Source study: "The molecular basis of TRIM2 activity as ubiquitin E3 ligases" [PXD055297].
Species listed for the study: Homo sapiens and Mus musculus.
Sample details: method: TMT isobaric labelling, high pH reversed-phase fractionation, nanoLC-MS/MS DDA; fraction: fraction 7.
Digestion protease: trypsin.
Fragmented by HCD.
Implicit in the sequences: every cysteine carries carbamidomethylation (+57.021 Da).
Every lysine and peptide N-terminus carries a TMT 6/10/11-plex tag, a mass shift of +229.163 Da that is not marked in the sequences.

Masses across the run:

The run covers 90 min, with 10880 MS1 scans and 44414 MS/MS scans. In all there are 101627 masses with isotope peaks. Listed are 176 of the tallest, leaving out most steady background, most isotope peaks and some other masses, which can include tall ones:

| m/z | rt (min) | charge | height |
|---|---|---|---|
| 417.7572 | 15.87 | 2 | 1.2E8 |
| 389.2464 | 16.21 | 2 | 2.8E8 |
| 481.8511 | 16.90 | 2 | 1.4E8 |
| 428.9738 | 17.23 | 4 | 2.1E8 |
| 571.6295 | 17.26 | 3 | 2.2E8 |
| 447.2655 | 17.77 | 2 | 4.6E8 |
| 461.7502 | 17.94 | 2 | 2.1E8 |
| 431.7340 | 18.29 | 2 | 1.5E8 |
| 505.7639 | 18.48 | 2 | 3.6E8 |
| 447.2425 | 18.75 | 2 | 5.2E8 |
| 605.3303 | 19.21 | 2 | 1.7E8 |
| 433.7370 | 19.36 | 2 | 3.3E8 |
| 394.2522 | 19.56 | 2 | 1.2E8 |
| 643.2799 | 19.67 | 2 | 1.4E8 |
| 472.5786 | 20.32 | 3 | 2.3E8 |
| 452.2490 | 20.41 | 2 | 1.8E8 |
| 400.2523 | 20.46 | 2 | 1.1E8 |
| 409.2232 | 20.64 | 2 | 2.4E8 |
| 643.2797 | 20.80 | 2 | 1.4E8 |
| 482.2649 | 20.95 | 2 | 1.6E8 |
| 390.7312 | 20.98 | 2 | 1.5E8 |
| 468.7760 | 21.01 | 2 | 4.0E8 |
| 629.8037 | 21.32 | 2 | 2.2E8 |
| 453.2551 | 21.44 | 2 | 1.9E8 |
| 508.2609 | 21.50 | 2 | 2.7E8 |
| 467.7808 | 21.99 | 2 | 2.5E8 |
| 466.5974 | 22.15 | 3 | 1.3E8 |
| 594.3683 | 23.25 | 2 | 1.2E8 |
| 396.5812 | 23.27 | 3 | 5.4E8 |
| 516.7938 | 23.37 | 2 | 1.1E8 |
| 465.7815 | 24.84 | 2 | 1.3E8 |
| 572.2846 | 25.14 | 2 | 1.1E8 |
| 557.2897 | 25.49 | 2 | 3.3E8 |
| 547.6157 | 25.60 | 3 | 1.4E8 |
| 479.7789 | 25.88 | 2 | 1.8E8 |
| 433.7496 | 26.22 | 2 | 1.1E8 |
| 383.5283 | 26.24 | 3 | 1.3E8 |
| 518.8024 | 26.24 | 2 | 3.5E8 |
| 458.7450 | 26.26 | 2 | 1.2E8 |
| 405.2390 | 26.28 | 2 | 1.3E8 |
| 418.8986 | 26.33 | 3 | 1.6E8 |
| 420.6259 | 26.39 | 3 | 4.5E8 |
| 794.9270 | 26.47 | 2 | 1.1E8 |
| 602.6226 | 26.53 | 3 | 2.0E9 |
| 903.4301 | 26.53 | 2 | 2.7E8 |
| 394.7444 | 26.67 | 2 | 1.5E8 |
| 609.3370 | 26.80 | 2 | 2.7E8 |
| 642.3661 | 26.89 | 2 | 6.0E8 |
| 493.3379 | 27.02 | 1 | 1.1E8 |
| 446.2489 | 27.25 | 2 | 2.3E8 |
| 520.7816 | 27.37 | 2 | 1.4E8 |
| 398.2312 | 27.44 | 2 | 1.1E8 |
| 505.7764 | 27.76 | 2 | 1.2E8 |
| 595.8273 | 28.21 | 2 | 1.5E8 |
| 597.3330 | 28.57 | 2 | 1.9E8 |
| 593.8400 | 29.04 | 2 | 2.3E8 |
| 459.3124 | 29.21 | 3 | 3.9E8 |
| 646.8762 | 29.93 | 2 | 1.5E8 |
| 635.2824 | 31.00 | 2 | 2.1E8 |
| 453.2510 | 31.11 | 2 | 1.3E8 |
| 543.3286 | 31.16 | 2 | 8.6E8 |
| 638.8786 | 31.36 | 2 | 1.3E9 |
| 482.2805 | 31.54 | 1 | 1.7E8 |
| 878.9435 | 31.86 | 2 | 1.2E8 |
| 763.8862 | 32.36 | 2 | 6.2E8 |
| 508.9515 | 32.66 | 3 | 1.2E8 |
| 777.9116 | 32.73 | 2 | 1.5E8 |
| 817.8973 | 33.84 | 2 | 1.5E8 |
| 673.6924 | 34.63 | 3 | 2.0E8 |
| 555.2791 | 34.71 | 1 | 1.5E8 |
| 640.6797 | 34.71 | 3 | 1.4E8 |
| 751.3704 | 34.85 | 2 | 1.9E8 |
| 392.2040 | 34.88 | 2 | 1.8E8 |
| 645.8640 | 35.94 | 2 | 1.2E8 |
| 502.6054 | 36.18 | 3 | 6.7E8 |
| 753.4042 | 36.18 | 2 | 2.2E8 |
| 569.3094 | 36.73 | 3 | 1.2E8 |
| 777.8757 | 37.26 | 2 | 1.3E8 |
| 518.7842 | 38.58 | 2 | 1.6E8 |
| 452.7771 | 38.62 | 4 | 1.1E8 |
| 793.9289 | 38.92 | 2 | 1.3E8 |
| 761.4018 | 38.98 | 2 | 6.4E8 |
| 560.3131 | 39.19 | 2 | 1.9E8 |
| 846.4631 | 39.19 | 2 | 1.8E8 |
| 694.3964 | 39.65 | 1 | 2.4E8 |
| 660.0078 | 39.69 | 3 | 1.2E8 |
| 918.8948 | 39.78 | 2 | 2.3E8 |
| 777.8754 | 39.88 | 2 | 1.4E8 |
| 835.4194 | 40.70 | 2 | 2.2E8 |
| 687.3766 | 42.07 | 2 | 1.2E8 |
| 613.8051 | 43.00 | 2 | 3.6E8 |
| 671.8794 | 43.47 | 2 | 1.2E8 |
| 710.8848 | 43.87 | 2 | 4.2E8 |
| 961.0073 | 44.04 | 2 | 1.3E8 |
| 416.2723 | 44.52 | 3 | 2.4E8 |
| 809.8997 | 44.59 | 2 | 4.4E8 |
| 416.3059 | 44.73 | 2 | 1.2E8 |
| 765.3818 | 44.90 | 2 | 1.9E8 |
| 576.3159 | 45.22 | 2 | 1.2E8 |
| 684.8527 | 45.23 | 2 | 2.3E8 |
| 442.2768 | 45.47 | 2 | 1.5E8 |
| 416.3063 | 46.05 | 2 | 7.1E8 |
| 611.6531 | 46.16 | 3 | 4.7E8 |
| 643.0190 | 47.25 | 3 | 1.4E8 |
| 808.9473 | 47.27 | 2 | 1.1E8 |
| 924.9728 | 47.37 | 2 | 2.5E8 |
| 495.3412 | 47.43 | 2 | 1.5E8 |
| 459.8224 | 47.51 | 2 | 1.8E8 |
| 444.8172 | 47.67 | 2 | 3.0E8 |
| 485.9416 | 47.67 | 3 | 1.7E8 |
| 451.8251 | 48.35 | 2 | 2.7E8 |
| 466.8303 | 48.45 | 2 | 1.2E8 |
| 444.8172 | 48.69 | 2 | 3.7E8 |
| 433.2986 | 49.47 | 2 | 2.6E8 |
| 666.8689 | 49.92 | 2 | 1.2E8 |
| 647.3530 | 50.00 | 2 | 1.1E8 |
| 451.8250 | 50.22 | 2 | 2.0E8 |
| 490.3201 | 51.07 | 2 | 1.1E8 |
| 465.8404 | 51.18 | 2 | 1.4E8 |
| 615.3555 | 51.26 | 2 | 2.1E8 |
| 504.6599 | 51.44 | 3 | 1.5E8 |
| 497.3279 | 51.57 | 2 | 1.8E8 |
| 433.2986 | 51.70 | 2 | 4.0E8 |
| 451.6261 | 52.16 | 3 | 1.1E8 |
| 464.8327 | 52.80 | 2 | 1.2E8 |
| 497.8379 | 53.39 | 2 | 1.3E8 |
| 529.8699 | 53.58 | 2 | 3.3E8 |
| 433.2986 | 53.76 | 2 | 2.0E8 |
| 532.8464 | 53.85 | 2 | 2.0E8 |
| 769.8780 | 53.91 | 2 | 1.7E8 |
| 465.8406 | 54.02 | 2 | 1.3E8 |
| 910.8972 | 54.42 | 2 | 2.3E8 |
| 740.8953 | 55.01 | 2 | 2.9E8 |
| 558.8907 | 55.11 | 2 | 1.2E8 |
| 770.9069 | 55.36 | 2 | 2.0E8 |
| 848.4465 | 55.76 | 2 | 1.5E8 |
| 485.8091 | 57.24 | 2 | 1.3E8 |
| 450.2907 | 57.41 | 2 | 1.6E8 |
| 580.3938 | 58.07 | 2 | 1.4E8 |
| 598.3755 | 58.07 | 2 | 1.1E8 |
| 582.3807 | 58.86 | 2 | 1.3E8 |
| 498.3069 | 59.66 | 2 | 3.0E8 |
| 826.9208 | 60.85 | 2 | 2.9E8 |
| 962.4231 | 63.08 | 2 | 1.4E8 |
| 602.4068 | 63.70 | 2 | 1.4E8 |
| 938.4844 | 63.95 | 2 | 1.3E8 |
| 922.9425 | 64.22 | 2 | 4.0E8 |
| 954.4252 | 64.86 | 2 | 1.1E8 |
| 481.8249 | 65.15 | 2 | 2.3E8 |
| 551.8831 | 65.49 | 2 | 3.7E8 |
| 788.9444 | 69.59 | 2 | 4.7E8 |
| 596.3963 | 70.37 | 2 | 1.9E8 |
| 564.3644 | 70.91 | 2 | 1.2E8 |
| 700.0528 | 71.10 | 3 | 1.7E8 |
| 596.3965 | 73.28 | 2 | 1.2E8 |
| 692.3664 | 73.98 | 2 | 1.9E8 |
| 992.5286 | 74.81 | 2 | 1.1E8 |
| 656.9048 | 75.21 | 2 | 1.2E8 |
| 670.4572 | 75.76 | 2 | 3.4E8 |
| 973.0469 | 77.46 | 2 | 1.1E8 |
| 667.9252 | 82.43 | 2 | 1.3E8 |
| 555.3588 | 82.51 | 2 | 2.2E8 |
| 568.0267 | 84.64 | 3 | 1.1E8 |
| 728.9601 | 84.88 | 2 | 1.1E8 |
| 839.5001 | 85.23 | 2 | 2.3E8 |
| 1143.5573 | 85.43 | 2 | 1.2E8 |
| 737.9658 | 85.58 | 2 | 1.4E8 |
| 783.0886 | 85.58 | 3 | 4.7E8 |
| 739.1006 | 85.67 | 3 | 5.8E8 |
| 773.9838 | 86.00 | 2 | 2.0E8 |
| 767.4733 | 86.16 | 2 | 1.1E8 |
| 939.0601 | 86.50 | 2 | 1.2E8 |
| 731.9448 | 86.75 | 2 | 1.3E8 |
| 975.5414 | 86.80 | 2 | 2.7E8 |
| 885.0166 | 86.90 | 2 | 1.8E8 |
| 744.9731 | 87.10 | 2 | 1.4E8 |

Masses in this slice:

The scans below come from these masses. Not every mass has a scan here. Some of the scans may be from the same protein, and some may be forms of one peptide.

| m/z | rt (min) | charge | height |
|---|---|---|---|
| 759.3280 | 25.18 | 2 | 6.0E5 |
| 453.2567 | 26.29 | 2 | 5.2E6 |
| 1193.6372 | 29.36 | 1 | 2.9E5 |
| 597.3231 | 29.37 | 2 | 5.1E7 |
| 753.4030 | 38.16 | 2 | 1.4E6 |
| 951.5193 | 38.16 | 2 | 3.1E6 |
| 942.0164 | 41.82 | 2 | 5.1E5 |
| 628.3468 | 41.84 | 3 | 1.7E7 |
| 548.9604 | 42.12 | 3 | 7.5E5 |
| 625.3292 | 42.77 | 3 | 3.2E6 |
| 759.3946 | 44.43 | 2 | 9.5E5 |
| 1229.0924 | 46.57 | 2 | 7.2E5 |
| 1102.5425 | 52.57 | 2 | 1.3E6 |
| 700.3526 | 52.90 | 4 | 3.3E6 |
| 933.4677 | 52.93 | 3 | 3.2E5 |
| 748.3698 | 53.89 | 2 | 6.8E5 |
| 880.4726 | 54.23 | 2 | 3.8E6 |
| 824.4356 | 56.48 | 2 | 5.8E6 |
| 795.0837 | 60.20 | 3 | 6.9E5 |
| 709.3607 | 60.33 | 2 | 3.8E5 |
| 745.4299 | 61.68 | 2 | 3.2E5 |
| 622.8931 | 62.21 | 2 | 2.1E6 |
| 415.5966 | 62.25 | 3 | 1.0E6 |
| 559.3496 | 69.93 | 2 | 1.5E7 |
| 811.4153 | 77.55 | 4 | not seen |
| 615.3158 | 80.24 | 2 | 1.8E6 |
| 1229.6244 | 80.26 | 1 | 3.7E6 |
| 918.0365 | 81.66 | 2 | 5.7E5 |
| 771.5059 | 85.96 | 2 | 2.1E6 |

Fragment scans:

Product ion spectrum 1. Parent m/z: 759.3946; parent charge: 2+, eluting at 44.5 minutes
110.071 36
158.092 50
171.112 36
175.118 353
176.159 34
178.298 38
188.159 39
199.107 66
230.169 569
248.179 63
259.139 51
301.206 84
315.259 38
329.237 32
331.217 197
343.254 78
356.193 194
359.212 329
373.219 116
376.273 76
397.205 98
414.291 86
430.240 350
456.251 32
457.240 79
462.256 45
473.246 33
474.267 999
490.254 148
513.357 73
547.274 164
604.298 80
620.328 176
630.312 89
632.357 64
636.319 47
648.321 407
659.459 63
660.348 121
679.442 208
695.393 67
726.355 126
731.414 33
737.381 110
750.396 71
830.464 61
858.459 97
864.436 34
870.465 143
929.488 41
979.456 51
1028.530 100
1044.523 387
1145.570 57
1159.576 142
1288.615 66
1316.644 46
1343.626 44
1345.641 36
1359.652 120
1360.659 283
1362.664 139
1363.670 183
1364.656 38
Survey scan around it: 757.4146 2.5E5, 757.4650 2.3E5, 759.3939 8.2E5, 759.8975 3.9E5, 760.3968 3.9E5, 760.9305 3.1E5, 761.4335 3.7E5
Hits:
#1 EMGTPLADTPTR	99%
From: Dihydropyrimidinase-related protein 5 (Dpysl5, Q9EQF6)
Peak labels: 158.092 y1-NH3 | 171.112 int TP-CO | 175.118 y1 | 199.107 int TP | 230.169 cleaved tag | 259.139 y2-NH3 | 331.217 a1 | 356.193 y3-NH3 | 359.212 b1 | 373.219 y3 | 397.205 int PLAD | 457.240 y4-NH3 | 462.256 a2 | 474.267 y4 | 490.254 b2 | 547.274 b3 | 620.328 a4 | 630.312 b4-H2O | 648.321 b4 | 750.396 precursor-H2O^2 | 830.464 a6 | 858.459 b6 | 870.465 y8 | 929.488 b7 | 1028.530 y10 | 1044.523 b8 | 1145.570 b9 | 1159.576 y11

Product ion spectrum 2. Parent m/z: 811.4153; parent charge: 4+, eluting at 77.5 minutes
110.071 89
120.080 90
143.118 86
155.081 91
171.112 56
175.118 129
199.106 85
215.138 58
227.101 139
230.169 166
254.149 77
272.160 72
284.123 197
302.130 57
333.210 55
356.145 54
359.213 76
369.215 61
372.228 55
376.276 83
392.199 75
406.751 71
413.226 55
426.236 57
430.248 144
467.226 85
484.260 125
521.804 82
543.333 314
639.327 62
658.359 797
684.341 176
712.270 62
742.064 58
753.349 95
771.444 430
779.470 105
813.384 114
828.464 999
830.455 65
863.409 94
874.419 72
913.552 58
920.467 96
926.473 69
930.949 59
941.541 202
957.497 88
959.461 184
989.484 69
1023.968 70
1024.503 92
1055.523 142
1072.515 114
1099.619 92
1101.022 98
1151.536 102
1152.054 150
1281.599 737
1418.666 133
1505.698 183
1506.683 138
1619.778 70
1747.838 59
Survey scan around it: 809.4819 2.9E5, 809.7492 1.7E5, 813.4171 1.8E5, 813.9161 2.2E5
Hits:
#1 EALDLGITGPEGIEISHPEELEAEATHR	99%
From: Dihydropyrimidinase-related protein 5 (Dpysl5, Q9EQF6)
Peak labels: 110.071 immonium H | 143.118 int LG-CO | 155.081 int GP | 171.112 int LG | 175.118 y1 | 199.106 int PE-CO | 215.138 int IT | 227.101 int PE | 230.169 cleaved tag | 254.149 int GIT-H2O | 272.160 int GIT | 284.123 int GPE | 356.145 int PEE | 359.213 b1 | 369.215 int ITGP | 413.226 y3 | 430.248 b2 | 467.226 int EISH | 484.260 y4 | 543.333 b3 | 658.359 b4 | 684.341 y6 | 753.349 y13^2 | 771.444 b5 | 813.384 y7 | 828.464 b6 | 874.419 y15^2 | 913.552 a7 | 926.473 y8 | 930.949 y16^2 | 941.541 b7 | 959.461 y17^2 | 1055.523 y9 | 1072.515 y19^2 | 1099.619 b9 | 1101.022 y20^2 | 1151.536 y21^2 | 1281.599 y11 | 1418.666 y12 | 1505.698 y13 | 1747.838 y15

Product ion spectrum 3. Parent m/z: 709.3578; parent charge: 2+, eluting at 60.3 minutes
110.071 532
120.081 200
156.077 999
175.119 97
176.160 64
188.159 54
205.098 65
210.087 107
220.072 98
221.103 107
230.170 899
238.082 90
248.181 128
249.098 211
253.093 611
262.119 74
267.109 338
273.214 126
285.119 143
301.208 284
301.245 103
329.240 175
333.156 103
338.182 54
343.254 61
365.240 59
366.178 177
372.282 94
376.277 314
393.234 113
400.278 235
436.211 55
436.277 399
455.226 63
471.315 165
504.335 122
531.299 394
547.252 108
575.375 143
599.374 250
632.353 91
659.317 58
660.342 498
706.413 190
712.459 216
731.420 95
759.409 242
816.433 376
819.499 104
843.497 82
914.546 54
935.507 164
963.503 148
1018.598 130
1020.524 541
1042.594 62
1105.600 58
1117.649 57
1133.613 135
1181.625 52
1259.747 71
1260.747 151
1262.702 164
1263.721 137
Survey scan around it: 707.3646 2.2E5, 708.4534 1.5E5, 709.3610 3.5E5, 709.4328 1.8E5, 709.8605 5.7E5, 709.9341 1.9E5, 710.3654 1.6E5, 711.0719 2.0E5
Hits:
#1 VSDEVGFGLEH	99%
From: Phosphofurin acidic cluster sorting protein 1 (Pacs1, Q8K212)
Peak labels: 110.071 immonium H | 120.081 immonium F | 156.077 y1 | 205.098 int GF | 230.170 cleaved tag | 262.119 int GFG | 267.109 y2-H2O | 285.119 y2 | 301.245 a1 | 329.240 b1 | 455.226 y4 | 531.299 b3 | 659.317 y6 | 660.342 b4 | 731.420 a5 | 759.409 b5 | 816.433 b6 | 935.507 a7 | 963.503 b7 | 1020.524 b8 | 1133.613 b9

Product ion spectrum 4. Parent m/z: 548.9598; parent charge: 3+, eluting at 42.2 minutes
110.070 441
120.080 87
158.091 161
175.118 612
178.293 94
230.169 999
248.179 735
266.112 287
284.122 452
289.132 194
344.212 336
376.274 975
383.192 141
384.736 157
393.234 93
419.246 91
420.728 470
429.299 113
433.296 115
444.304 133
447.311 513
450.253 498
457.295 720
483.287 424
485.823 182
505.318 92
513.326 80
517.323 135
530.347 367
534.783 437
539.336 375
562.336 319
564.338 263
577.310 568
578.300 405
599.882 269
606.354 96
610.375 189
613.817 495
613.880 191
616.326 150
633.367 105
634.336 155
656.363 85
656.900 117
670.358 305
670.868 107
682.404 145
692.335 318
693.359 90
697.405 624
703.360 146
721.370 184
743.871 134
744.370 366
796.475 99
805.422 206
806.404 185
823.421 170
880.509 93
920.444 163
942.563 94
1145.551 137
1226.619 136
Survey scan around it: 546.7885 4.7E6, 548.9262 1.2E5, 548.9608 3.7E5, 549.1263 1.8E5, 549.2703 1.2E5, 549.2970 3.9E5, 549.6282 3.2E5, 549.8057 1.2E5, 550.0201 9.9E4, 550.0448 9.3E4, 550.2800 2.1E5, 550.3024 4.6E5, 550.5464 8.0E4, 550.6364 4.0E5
Hits:
#1 NRPQDLDSAIMR	99%
From: Outer mitochondrial transmembrane helix translocase (Atad1, Q9D5T0)
Peak labels: 158.091 y1-NH3 | 175.118 y1 | 230.169 cleaved tag | 289.132 y2-NH3 | 344.212 b1 | 420.728 b5^2 | 483.287 b2-NH3 | 534.783 b7^2 | 577.310 y5 | 578.300 b8^2 | 613.817 b9^2 | 670.358 b10^2 | 692.335 y6 | 805.422 y7 | 823.421 b5-NH3 | 920.444 y8 | 1145.551 y10 | 1226.619 b9

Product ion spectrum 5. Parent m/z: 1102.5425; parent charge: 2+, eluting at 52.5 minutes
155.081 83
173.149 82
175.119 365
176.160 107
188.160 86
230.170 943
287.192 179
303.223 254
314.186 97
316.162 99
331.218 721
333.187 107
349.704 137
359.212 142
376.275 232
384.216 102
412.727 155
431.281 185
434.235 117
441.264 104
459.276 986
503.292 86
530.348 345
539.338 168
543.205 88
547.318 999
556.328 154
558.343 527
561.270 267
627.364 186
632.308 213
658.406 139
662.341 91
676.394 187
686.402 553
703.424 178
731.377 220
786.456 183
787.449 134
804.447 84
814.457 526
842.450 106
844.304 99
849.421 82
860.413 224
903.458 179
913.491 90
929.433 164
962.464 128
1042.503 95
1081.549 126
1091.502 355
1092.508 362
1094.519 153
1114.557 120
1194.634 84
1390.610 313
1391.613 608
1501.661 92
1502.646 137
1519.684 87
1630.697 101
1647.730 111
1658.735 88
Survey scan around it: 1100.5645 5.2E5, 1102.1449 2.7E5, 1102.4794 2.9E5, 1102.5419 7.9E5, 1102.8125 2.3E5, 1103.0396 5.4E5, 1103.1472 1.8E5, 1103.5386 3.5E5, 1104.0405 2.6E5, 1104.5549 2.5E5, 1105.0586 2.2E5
Hits:
#1 TQVQQPSDENWDLTGTR	99%
From: Lysine-specific demethylase 6B (Kdm6b, Q5NCY0)
Peak labels: 175.119 y1 | 230.170 cleaved tag | 303.223 a1 | 316.162 y3-NH3 | 331.218 b1 | 333.187 y3 | 431.281 a2 | 434.235 y4 | 441.264 b2-H2O | 459.276 b2 | 530.348 a3 | 543.205 int PSDEN | 547.318 y5 | 558.343 b3 | 658.406 a4 | 662.341 y6 | 686.402 b4 | 814.457 b5 | 962.464 y8 | 1091.502 y9 | 1092.508 y9 isotope | 1390.610 y12 | 1501.661 y13-NH3

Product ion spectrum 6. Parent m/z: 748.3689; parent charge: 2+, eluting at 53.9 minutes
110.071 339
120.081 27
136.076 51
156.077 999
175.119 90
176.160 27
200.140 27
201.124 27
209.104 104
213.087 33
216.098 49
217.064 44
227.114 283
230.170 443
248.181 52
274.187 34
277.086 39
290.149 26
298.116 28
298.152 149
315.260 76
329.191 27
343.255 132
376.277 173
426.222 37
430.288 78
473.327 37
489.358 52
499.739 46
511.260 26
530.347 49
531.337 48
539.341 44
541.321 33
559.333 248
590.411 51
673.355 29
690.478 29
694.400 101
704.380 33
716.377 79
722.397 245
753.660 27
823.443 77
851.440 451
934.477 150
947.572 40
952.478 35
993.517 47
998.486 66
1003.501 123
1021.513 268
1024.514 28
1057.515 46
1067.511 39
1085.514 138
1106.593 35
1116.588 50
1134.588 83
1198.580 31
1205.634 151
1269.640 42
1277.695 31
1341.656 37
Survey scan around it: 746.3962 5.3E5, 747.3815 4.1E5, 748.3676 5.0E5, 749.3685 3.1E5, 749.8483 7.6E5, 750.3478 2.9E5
Hits:
#1 LSEYEM[Oxidation]SIAAH	99%
From: Outer mitochondrial transmembrane helix translocase (Atad1, Q9D5T0)
Peak labels: 110.071 immonium H | 136.076 immonium Y | 156.077 y1 | 201.124 int SI | 209.104 y2-H2O | 227.114 y2 | 230.170 cleaved tag | 277.086 int EM[Oxidation] | 298.152 y3 | 315.260 a1 | 343.255 b1 | 430.288 b2 | 531.337 a3 | 541.321 b3-H2O | 559.333 b3 | 694.400 a4 | 704.380 b4-H2O | 716.377 precursor-CH4SO^2 | 722.397 b4 | 823.443 a5 | 851.440 b5 | 934.477 b6-CH4SO | 998.486 b6 | 1021.513 b7-CH4SO | 1057.515 a7 | 1067.511 b7-H2O | 1085.514 b7 | 1134.588 b8-CH4SO | 1198.580 b8 | 1205.634 b9-CH4SO | 1269.640 b9

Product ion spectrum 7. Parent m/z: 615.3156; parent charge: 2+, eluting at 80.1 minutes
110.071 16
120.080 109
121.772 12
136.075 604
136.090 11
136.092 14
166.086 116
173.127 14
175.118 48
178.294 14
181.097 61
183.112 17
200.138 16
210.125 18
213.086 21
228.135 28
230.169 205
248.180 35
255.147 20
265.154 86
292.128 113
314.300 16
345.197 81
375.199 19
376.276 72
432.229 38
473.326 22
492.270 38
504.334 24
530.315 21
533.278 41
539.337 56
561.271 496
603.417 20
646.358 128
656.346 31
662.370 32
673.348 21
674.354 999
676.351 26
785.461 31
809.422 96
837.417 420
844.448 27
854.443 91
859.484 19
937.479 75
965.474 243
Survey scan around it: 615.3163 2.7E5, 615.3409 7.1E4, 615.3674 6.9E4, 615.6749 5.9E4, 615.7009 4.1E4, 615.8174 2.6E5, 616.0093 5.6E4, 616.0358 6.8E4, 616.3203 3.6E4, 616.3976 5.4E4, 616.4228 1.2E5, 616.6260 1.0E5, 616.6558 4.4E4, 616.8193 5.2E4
Hits:
#1 DSELYQVF	99%
From: Dihydropyrimidinase-related protein 5 (Dpysl5, Q9EQF6)
Peak labels: 120.080 immonium F | 136.075 immonium Y | 166.086 y1 | 200.138 int QV-CO | 228.135 int QV | 230.169 cleaved tag | 265.154 y2 | 292.128 int YQ | 345.197 b1 | 375.199 y3-H2O | 432.229 b2 | 533.278 a3 | 561.271 b3 | 646.358 a4 | 656.346 b4-H2O | 674.354 b4 | 809.422 a5 | 837.417 b5 | 937.479 a6 | 965.474 b6

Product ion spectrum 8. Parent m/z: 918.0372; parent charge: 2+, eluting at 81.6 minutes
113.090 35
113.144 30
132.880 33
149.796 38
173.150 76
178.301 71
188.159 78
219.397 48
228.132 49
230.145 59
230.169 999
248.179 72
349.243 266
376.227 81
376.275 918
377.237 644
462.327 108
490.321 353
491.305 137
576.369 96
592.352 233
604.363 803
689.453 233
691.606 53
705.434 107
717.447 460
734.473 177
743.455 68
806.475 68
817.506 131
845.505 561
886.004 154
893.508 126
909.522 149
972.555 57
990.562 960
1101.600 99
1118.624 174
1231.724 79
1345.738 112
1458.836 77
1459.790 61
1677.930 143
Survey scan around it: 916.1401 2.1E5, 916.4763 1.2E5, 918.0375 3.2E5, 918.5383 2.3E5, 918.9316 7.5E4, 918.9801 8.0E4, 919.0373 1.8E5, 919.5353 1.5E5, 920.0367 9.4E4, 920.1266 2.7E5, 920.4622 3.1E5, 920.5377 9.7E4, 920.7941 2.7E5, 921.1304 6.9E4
Hits:
#1 FINLQPSTLTDK	99%
From: Outer mitochondrial transmembrane helix translocase (Atad1, Q9D5T0)
Peak labels: 228.132 int IN | 230.169 cleaved tag | 349.243 a1 | 376.275 y1 | 377.237 b1 | 462.327 a2 | 490.321 b2 | 491.305 y2 | 576.369 a3 | 592.352 y3 | 604.363 b3 | 689.453 a4 | 705.434 y4 | 717.447 b4 | 806.475 y5 | 817.506 a5 | 845.505 b5 | 893.508 y6 | 909.522 precursor-NH3^2 | 972.555 y7-H2O | 990.562 y7 | 1101.600 y8-NH3 | 1118.624 y8 | 1345.738 y10 | 1458.836 y11 | 1459.790 b11

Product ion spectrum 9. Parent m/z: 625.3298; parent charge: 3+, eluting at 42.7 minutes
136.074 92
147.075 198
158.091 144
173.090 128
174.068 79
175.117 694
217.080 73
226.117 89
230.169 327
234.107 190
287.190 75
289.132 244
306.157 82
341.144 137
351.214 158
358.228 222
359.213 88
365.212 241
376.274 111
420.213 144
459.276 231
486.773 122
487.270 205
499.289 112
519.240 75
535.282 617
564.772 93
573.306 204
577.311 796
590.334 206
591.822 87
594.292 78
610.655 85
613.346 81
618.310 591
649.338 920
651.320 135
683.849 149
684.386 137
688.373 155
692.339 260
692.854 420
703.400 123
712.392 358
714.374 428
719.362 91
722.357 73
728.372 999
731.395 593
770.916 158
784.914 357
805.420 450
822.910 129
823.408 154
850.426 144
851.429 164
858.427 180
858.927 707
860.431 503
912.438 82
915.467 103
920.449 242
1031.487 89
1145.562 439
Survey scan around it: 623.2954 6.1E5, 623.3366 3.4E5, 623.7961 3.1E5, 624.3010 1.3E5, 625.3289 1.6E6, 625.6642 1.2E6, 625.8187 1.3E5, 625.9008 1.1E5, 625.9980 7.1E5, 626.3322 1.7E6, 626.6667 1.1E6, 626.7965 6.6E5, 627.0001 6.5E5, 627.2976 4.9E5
Against scan 4, the neutral mass is about 229.11 Da heavier. Shared peaks include that scan's y1, y5, y6, y7, y8 and y10. Shifted by that mass, divided by the ion's charge: scan 4's b5^2 to 535.282 (b8^2 here), b7^2 to 649.338 (b10^2 here), b8^2 to 692.854 (b11^2 here), b9^2 to 728.372 (b12^2 here), b10^2 to 784.914 (b13^2 here).
Hits:
#1 GATNRPQDLDSAIMR	99%
From: Outer mitochondrial transmembrane helix translocase (Atad1, Q9D5T0)
Peak labels: 158.091 y1-NH3 | 173.090 int AT | 175.117 y1 | 226.117 int PQ | 230.169 cleaved tag | 287.190 b1 | 289.132 y2-NH3 | 306.157 y2 | 341.144 int PQD | 358.228 b2 | 365.212 b5^2 | 459.276 b3 | 535.282 b8^2 | 564.772 y10-NH3^2 | 577.311 y5 | 591.822 b9^2 | 649.338 b10^2 | 683.849 b11-H2O^2 | 692.339 y6 | 692.854 b11^2 | 712.392 b5-NH3 | 719.362 b12-H2O^2 | 728.372 b12^2 | 784.914 b13^2 | 805.420 y7 | 850.426 b14^2 | 920.449 y8 | 1031.487 y9-NH3 | 1145.562 y10

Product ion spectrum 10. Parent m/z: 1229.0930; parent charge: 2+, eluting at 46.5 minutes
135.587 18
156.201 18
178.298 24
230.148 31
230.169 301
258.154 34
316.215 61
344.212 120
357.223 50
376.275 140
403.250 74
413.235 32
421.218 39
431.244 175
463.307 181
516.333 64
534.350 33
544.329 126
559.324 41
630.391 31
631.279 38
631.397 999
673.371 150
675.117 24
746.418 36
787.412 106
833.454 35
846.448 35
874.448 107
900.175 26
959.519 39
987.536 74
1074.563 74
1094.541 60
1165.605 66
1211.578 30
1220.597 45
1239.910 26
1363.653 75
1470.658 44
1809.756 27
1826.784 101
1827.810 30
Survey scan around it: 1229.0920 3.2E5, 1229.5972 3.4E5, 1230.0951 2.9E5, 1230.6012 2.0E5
Hits:
#1 NSIENSLSSSDCTSDPASK	99%
From: Prominin-1 (Prom1, O54990)
Peak labels: 230.169 cleaved tag | 316.215 a1 | 344.212 b1 | 376.275 y1 | 403.250 a2 | 413.235 b2-H2O | 431.244 b2 | 463.307 y2 | 516.333 a3 | 534.350 y3 | 544.329 b3 | 631.397 y4 | 673.371 b4 | 746.418 y5 | 787.412 b5 | 833.454 y6 | 846.448 a6 | 874.448 b6 | 987.536 b7 | 1074.563 b8 | 1094.541 y8 | 1363.653 b11 | 1470.658 y12 | 1809.756 b15-NH3 | 1826.784 b15

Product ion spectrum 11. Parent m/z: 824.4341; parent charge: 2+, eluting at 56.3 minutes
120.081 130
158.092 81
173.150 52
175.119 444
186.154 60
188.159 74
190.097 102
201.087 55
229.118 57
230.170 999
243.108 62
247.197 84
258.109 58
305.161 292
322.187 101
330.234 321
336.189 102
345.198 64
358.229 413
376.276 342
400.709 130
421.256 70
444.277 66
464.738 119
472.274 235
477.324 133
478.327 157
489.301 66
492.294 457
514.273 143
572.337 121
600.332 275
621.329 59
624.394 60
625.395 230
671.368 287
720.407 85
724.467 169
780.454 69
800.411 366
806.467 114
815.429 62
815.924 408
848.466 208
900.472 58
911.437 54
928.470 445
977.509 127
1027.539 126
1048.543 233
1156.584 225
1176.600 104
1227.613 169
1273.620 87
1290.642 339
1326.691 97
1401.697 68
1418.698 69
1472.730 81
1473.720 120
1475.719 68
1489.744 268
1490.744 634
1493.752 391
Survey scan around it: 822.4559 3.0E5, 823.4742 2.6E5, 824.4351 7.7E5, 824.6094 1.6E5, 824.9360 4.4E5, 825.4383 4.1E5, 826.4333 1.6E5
Hits:
#1 QNQAEQVEAVFR	99%
From: Large ribosomal subunit protein mL65 (Mrps30, Q9D0G0)
Peak labels: 120.081 immonium F | 158.092 y1-NH3 | 175.119 y1 | 201.087 int AE | 229.118 int VE | 230.170 cleaved tag | 243.108 int NQ | 258.109 int EQ | 305.161 y2-NH3 | 322.187 y2 | 330.234 a1 | 358.229 b1 | 421.256 y3 | 444.277 a2 | 472.274 b2 | 492.294 y4 | 572.337 a3 | 600.332 b3 | 621.329 y5 | 671.368 b4 | 720.407 y6 | 800.411 b5 | 815.429 precursor-H2O^2 | 815.924 precursor-NH3^2 | 848.466 y7 | 900.472 a6 | 911.437 b6-NH3 | 928.470 b6 | 977.509 y8 | 1027.539 b7 | 1048.543 y9 | 1156.584 b8 | 1176.600 y10 | 1227.613 b9 | 1273.620 y11-NH3 | 1290.642 y11 | 1326.691 b10

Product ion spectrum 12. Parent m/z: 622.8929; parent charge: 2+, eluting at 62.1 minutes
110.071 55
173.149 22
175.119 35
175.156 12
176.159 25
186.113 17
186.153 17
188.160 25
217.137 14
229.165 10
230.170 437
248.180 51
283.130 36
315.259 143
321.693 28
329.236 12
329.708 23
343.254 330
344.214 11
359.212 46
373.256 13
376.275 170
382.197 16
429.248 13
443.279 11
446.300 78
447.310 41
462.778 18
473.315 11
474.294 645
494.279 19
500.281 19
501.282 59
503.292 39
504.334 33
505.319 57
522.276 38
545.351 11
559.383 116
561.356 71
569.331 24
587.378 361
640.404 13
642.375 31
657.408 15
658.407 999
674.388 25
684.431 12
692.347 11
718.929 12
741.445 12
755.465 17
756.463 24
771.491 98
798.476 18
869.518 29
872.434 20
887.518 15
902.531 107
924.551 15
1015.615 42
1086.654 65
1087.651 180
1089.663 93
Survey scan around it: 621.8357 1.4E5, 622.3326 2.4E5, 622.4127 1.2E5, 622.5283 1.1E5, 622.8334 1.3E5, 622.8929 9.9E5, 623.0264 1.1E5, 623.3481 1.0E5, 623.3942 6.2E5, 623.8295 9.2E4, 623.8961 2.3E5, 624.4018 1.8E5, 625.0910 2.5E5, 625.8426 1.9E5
Hits:
#1 LMIPGGAK	99%
From: Dihydropyrimidinase-related protein 5 (Dpysl5, Q9EQF6)
Peak labels: 230.170 cleaved tag | 315.259 a1 | 329.708 y5^2 | 343.254 b1 | 376.275 y1 | 446.300 a2 | 447.310 y2 | 474.294 b2 | 504.334 y3 | 559.383 a3 | 561.356 y4 | 587.378 b3 | 658.407 y5 | 684.431 b4 | 741.445 b5 | 771.491 y6 | 798.476 b6 | 869.518 b7 | 902.531 y7

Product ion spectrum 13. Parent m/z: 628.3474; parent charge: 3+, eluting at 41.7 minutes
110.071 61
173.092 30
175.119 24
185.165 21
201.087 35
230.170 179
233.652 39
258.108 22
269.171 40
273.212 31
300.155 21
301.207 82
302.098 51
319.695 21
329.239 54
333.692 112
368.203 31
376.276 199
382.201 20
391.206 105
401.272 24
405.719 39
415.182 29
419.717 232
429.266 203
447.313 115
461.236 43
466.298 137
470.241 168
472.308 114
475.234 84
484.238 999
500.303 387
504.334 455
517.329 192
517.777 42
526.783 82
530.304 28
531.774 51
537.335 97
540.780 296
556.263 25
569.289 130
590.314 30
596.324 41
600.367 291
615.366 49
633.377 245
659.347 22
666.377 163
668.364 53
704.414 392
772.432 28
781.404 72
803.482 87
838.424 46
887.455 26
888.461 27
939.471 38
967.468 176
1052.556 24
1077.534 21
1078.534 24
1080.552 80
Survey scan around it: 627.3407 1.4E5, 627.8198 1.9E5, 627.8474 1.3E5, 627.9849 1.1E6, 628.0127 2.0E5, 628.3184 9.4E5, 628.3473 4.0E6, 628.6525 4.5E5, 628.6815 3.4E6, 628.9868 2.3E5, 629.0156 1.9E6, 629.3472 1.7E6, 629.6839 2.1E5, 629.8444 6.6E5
Hits:
#1 VHAEN[Deamidated]GELVAEGAK	99%
From: Dihydropyrimidinase-related protein 5 (Dpysl5, Q9EQF6)
Peak labels: 110.071 immonium H | 173.092 int AE-CO | 201.087 int AE | 230.170 cleaved tag | 233.652 b2^2 | 258.108 int AEG | 269.171 b3^2 | 300.155 int GEL | 302.098 int EN[Deamidated]G | 329.239 b1 | 333.692 b4^2 | 376.276 y1 | 382.201 b5-H2O^2 | 391.206 b5^2 | 415.182 int N[Deamidated]GEL | 419.717 b6^2 | 447.313 y2 | 466.298 b2 | 475.234 b7-H2O^2 | 484.238 b7^2 | 504.334 y3 | 531.774 b8-H2O^2 | 537.335 b3 | 540.780 b8^2 | 590.314 b9^2 | 615.366 y4-H2O | 633.377 y4 | 666.377 b4 | 704.414 y5 | 781.404 b5 | 803.482 y6 | 838.424 b6 | 939.471 a7 | 967.468 b7 | 1052.556 a8 | 1080.552 b8

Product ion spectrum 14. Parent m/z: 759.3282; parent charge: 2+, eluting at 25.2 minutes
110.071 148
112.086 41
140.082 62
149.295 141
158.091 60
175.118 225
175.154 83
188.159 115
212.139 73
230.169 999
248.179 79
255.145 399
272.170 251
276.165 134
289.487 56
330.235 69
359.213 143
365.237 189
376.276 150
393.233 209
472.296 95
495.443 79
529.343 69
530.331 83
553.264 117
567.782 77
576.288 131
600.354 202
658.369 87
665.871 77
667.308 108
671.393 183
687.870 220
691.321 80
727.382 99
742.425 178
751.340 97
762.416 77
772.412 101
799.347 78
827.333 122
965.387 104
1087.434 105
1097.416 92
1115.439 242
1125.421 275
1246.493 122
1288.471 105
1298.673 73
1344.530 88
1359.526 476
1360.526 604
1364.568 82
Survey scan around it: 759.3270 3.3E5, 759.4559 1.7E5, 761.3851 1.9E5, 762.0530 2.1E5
Hits:
#1 YCNCNSSMPR	99%
From: Phosphofurin acidic cluster sorting protein 1 (Pacs1, Q8K212)
Peak labels: 112.086 immonium R-NH3 | 158.091 y1-NH3 | 175.118 y1 | 230.169 cleaved tag | 255.145 y2-NH3 | 272.170 y2 | 365.237 a1 | 393.233 b1 | 553.264 b2 | 667.308 b3 | 691.321 y6 | 827.333 b4 | 965.387 y8 | 1097.416 b7-H2O | 1115.439 b7 | 1125.421 y9 | 1246.493 b8

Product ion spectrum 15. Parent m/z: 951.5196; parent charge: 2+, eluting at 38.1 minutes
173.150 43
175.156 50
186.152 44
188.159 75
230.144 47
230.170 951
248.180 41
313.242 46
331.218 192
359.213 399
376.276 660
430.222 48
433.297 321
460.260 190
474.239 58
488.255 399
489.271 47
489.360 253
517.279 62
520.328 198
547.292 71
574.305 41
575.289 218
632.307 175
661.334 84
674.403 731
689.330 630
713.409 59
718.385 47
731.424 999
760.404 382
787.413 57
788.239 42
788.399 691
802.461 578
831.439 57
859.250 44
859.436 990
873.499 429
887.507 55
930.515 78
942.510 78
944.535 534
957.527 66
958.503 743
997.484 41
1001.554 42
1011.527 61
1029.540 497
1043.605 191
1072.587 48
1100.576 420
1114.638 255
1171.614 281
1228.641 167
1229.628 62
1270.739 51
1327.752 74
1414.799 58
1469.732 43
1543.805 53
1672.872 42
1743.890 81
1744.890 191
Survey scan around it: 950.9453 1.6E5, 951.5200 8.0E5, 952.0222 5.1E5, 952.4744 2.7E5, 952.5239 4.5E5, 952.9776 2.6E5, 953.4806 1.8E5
Hits:
#1 EESGGVAVAAAGPGSGK	99%
From: Lysine-specific demethylase 6B (Kdm6b, Q5NCY0)
Peak labels: 230.170 cleaved tag | 331.218 a1 | 359.213 b1 | 376.276 y1 | 433.297 y2 | 460.260 a2 | 488.255 b2 | 520.328 y3 | 547.292 a3 | 575.289 b3 | 632.307 b4 | 661.334 a5 | 674.403 y5 | 689.330 b5 | 713.409 y6-H2O | 731.424 y6 | 760.404 a6 | 788.399 b6 | 802.461 y7 | 831.439 a7 | 859.436 b7 | 873.499 y8 | 930.515 a8 | 942.510 precursor-H2O^2 | 944.535 y9 | 958.503 b8 | 1011.527 b9-H2O | 1029.540 b9 | 1043.605 y10 | 1072.587 a10 | 1100.576 b10 | 1114.638 y11 | 1171.614 b11 | 1228.641 b12 | 1270.739 y13 | 1327.752 y14 | 1469.732 b15

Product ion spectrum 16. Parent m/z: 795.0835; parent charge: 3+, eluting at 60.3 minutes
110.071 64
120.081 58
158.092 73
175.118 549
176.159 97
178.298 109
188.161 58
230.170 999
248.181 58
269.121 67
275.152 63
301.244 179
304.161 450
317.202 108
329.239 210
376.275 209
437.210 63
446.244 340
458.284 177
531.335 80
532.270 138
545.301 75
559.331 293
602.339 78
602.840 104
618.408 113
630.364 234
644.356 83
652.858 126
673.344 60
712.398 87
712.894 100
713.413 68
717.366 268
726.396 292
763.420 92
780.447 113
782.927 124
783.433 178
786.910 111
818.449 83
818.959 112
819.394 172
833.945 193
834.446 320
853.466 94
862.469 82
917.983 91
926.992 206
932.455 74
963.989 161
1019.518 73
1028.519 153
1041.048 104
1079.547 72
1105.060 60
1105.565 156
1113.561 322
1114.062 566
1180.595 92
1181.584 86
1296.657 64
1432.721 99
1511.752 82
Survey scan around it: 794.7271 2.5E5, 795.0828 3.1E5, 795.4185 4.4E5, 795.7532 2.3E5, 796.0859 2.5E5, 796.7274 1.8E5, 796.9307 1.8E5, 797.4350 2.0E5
Hits:
#1 VESGDKETFIASEVEER	99%
From: Lysine-specific demethylase 6B (Kdm6b, Q5NCY0)
Peak labels: 120.081 immonium F | 158.092 y1-NH3 | 175.118 y1 | 230.170 cleaved tag | 301.244 a1 | 304.161 y2 | 329.239 b1 | 458.284 b2 | 532.270 y4 | 602.339 b4 | 644.356 b8-NH3^2 | 652.858 b8^2 | 717.366 b5 | 726.396 b9^2 | 782.927 b10^2 | 783.433 b10^2 isotope | 818.449 b11^2 | 819.394 y7 | 833.945 y12^2 | 834.446 y12^2 isotope | 853.466 b12-NH3^2 | 917.983 b13-NH3^2 | 932.455 y8 | 1079.547 y9 | 1105.060 b16^2 | 1180.595 y10

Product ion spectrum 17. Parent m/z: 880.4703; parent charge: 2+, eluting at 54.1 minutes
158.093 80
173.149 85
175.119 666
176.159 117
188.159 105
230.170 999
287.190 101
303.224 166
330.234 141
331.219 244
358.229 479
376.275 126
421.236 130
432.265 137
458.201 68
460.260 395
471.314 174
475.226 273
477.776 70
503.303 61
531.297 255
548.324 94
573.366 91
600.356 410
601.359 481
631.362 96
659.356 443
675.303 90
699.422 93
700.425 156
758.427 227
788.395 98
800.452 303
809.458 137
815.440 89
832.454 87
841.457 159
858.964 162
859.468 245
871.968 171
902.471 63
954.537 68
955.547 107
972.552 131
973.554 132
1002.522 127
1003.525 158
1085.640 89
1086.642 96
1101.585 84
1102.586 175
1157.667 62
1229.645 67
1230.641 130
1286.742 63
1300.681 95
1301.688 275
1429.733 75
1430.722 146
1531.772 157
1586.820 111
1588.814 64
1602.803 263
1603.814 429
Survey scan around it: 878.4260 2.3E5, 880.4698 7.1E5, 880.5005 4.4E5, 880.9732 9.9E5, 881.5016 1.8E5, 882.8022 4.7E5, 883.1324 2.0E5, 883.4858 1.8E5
Hits:
#1 TEAQVTLLAEQGDR	99%
From: Kinesin-like protein KIFC1 (Kifc1, Q9QWT9)
Peak labels: 158.093 y1-NH3 | 175.119 y1 | 230.170 cleaved tag | 303.224 a1 | 331.219 b1 | 432.265 a2 | 458.201 y4-NH3 | 460.260 b2 | 475.226 y4 | 503.303 a3 | 531.297 b3 | 631.362 a4 | 659.356 b4 | 675.303 y6 | 758.427 b5 | 788.395 y7 | 841.457 b6-H2O | 859.468 b6 | 871.968 precursor-NH3^2 | 954.537 b7-H2O | 972.552 b7 | 973.554 b7 isotope | 1002.522 y9 | 1003.525 y9 isotope | 1085.640 b8 | 1086.642 b8 isotope | 1101.585 y10 | 1229.645 y11 | 1300.681 y12 | 1429.733 y13

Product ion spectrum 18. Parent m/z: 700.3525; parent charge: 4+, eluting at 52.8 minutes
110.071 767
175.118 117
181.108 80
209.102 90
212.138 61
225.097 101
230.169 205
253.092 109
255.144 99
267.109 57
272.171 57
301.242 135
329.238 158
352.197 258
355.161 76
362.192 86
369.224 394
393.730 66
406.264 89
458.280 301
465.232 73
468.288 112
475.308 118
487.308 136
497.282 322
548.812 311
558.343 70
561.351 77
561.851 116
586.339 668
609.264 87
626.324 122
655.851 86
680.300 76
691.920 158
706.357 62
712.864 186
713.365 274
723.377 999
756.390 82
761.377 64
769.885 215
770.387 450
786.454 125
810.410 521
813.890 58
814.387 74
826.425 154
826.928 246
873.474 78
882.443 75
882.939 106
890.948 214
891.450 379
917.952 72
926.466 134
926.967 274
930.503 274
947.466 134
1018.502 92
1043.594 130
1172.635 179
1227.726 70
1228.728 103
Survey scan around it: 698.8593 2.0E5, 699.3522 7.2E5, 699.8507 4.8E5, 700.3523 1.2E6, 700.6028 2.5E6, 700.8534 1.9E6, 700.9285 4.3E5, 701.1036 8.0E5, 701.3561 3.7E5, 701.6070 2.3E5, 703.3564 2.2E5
Hits:
#1 VEQLSSGLEHDNLEAHSPEQPPR	99%
From: Pyridoxal-dependent decarboxylase domain-containing protein 1 (Pdxdc1, Q99K01)
Peak labels: 110.071 immonium H | 175.118 y1 | 181.108 int AH-CO | 209.102 int AH | 225.097 int HS | 230.169 cleaved tag | 253.092 int HD | 255.144 y2-NH3 | 267.109 int EH | 272.171 y2 | 301.242 a1 | 329.238 b1 | 352.197 y3-NH3 | 355.161 int PEQ | 362.192 y6^2 | 369.224 y3 | 458.280 b2 | 465.232 y8-H2O^2 | 497.282 y4 | 558.343 a3 | 586.339 b3 | 626.324 y5 | 706.357 y6-NH3 | 712.864 b11^2 | 713.365 b11^2 isotope | 723.377 y6 | 761.377 b12-NH3^2 | 769.885 b12^2 | 786.454 b5 | 810.410 y7 | 813.890 y14^2 | 814.387 y14^2 isotope | 826.425 b13^2 | 826.928 b13^2 isotope | 882.443 b14-NH3^2 | 882.939 b14-NH3^2 isotope | 890.948 b14^2 | 891.450 b14^2 isotope | 917.952 b15-NH3^2 | 926.466 b15^2 | 926.967 b15^2 isotope | 930.503 b7 | 947.466 y8 | 1018.502 y9 | 1043.594 b8 | 1172.635 b9

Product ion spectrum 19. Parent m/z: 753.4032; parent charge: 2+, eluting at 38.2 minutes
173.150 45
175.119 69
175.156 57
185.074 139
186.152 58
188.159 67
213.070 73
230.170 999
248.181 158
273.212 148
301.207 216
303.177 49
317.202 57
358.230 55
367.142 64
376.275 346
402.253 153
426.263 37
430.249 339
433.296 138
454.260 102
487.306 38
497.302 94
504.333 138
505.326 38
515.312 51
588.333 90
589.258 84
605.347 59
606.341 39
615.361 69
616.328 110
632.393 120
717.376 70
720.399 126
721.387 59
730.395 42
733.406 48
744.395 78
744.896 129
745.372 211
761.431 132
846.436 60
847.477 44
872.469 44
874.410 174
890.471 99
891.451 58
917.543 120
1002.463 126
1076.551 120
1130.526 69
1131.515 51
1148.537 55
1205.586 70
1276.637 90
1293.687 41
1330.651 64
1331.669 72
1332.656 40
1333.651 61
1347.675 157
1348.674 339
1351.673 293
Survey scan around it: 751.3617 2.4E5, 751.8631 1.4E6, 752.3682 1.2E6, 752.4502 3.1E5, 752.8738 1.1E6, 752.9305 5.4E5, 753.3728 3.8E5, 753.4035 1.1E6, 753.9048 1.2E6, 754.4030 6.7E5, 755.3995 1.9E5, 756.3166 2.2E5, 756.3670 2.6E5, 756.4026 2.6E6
Hits:
#1 AEWEEQQK	99%
From: U2 small nuclear ribonucleoprotein auxiliary factor 35 kDa subunit-related protein 2-like (Zrsr2-ps1, Q64707)
Peak labels: 230.170 cleaved tag | 273.212 a1 | 301.207 b1 | 376.275 y1 | 402.253 a2 | 430.249 b2 | 487.306 y2-NH3 | 504.333 y2 | 588.333 a3 | 615.361 y3-NH3 | 616.328 b3 | 632.393 y3 | 717.376 a4 | 744.395 precursor-H2O^2 | 744.896 precursor-NH3^2 | 745.372 b4 | 761.431 y4 | 872.469 y5-H2O | 874.410 b5 | 890.471 y5 | 1002.463 b6 | 1076.551 y6 | 1130.526 b7 | 1205.586 y7

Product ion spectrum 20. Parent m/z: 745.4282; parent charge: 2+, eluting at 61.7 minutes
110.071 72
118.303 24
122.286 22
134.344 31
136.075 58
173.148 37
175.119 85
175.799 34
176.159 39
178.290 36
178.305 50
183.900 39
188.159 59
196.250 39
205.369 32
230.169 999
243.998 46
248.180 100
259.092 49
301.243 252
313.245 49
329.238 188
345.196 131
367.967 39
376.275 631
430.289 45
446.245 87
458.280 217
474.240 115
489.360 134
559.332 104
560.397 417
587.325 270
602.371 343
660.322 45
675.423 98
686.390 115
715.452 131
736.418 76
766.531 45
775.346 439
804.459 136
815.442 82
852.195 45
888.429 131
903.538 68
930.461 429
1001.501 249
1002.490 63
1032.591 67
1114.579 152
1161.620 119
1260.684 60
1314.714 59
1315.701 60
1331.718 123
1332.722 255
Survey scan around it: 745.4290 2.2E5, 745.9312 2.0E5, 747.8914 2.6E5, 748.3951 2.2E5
Hits:
#1 VEEVEDAIK	99%
From: LIM domain kinase 2 (Limk2, O54785)
Peak labels: 230.169 cleaved tag | 259.092 int EE | 301.243 a1 | 329.238 b1 | 376.275 y1 | 430.289 a2 | 458.280 b2 | 489.360 y2 | 559.332 a3 | 560.397 y3 | 587.325 b3 | 675.423 y4 | 686.390 b4 | 736.418 precursor-H2O^2 | 804.459 y5 | 815.442 b5 | 903.538 y6 | 930.461 b6 | 1001.501 b7 | 1032.591 y7 | 1114.579 b8 | 1161.620 y8

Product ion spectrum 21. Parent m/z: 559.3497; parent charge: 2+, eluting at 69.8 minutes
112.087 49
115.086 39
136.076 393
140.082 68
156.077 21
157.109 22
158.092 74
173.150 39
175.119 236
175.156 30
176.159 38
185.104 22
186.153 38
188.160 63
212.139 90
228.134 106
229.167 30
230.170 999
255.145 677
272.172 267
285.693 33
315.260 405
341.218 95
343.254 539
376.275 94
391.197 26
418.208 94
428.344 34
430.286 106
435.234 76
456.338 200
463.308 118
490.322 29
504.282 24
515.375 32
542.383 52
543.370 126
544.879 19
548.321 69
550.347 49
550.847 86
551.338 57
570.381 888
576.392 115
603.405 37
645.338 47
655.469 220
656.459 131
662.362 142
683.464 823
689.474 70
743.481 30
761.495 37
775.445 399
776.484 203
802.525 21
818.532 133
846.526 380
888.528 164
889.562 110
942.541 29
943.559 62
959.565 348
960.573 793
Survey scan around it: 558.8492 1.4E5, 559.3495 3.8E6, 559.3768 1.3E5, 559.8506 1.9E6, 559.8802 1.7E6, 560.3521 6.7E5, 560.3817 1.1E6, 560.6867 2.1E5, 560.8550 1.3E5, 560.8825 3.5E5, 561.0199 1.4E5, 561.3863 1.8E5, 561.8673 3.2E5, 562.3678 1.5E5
Hits:
#1 ILNLYPR	65%
#2 LLNLYPR	35%
I/L variants: identical fragment masses.
From: Dihydropyrimidinase-related protein 5 (Dpysl5, Q9EQF6)
Peak labels (top candidate): 112.087 immonium R-NH3 | 136.076 immonium Y | 157.109 y1-H2O | 158.092 y1-NH3 | 175.119 y1 | 228.134 int LN | 230.170 cleaved tag | 255.145 y2-NH3 | 272.172 y2 | 315.260 a1 | 341.218 int LNL | 343.254 b1 | 391.197 int NLY | 418.208 y3-NH3 | 428.344 a2 | 435.234 y3 | 456.338 b2 | 504.282 int LNLY | 542.383 a3 | 548.321 y4 | 550.347 precursor-H2O^2 | 570.381 b3 | 645.338 y5-NH3 | 655.469 a4 | 662.362 y5 | 683.464 b4 | 775.445 y6 | 818.532 a5 | 846.526 b5

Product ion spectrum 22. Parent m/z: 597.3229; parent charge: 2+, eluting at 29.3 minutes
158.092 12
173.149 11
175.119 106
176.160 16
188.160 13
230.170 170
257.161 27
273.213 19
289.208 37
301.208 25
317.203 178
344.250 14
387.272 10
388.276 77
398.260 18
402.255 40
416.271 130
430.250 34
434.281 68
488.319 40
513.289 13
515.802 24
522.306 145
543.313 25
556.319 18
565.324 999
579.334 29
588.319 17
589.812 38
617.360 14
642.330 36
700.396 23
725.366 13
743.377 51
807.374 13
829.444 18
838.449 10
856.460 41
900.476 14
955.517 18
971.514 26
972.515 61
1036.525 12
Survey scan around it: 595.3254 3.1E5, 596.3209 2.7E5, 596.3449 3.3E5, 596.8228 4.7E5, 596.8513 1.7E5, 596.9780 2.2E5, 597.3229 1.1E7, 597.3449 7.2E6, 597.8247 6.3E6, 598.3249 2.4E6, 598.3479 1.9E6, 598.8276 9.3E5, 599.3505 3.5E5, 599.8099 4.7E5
Hits:
#1 AEM[Oxidation]ETLVR	90%
From: Dihydropyrimidinase-related protein 5 (Dpysl5, Q9EQF6)
Peak labels: 158.092 y1-NH3 | 175.119 y1 | 230.170 cleaved tag | 257.161 y2-NH3 | 273.213 a1 | 301.208 b1 | 387.272 y3 | 402.255 a2 | 430.250 b2 | 488.319 y4 | 513.289 b3-CH4SO | 565.324 precursor-CH4SO^2 | 588.319 precursor-H2O^2 | 617.360 y5 | 642.330 b4-CH4SO | 700.396 y6-CH4SO | 743.377 b5-CH4SO | 807.374 b5 | 829.444 y7-CH4SO | 856.460 b6-CH4SO

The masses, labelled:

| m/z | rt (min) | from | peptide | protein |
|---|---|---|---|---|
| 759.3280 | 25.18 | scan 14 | YCNCNSSMPR | Pacs1 |
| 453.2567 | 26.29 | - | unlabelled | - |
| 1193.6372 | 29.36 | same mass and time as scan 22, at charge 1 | AEM[Oxidation]ETLVR | Dpysl5 |
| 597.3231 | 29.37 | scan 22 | AEM[Oxidation]ETLVR | Dpysl5 |
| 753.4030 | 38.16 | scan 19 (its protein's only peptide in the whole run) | AEWEEQQK | Zrsr2-ps1 (rests on one peptide) |
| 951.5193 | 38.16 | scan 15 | EESGGVAVAAAGPGSGK | Kdm6b |
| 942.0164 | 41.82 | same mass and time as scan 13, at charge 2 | VHAEN[Deamidated]GELVAEGAK | Dpysl5 |
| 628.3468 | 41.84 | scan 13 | VHAEN[Deamidated]GELVAEGAK | Dpysl5 |
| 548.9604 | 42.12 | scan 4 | NRPQDLDSAIMR | Atad1 |
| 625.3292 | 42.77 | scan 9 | GATNRPQDLDSAIMR | Atad1 |
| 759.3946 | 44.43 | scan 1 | EMGTPLADTPTR | Dpysl5 |
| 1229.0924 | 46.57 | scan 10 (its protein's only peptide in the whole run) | NSIENSLSSSDCTSDPASK | Prom1 (rests on one peptide) |
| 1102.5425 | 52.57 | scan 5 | TQVQQPSDENWDLTGTR | Kdm6b |
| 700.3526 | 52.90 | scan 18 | VEQLSSGLEHDNLEAHSPEQPPR | Pdxdc1 |
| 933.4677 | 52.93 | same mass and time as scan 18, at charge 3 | VEQLSSGLEHDNLEAHSPEQPPR | Pdxdc1 |
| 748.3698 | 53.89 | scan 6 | LSEYEM[Oxidation]SIAAH | Atad1 |
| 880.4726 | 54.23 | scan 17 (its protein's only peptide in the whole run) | TEAQVTLLAEQGDR | Kifc1 (rests on one peptide) |
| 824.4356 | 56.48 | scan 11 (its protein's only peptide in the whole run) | QNQAEQVEAVFR | Mrps30 (rests on one peptide) |
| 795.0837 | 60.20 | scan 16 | VESGDKETFIASEVEER | Kdm6b |
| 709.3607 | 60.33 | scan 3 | VSDEVGFGLEH | Pacs1 |
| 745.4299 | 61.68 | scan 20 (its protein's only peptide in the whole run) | VEEVEDAIK | Limk2 (rests on one peptide) |
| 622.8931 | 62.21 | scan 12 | LMIPGGAK | Dpysl5 |
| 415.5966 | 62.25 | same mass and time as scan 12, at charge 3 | LMIPGGAK | Dpysl5 |
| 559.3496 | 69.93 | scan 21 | ILNLYPR (I or L uncertain) | Dpysl5 |
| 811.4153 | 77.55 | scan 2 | EALDLGITGPEGIEISHPEELEAEATHR | Dpysl5 |
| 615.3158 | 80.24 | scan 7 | DSELYQVF | Dpysl5 |
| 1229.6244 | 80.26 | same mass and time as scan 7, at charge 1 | DSELYQVF | Dpysl5 |
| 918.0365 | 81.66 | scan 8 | FINLQPSTLTDK | Atad1 |
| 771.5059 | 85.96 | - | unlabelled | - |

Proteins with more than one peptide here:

- Scans 1, 2, 7, 12, 13, 21 and 22: 7 peptides of Dihydropyrimidinase-related protein 5 (Dpysl5, Q9EQF6). These scans cover residues 42-49, 143-150, 171-178, 190-231, 384-390 and 506-517 of its 564 residues.
- Scans 3 and 14: 2 peptides of Phosphofurin acidic cluster sorting protein 1 (Pacs1, Q8K212). These scans cover residues 341-351 and 611-620 of its 961 residues.
- Scans 4, 6, 8 and 9: 4 peptides of Outer mitochondrial transmembrane helix translocase (Atad1, Q9D5T0). These scans cover residues 69-79, 154-165 and 235-249 of its 361 residues.
- Scans 5, 15 and 16: 3 peptides of Lysine-specific demethylase 6B (Kdm6b, Q5NCY0). These scans cover residues 959-975, 1108-1124 and 1245-1261 of its 1641 residues.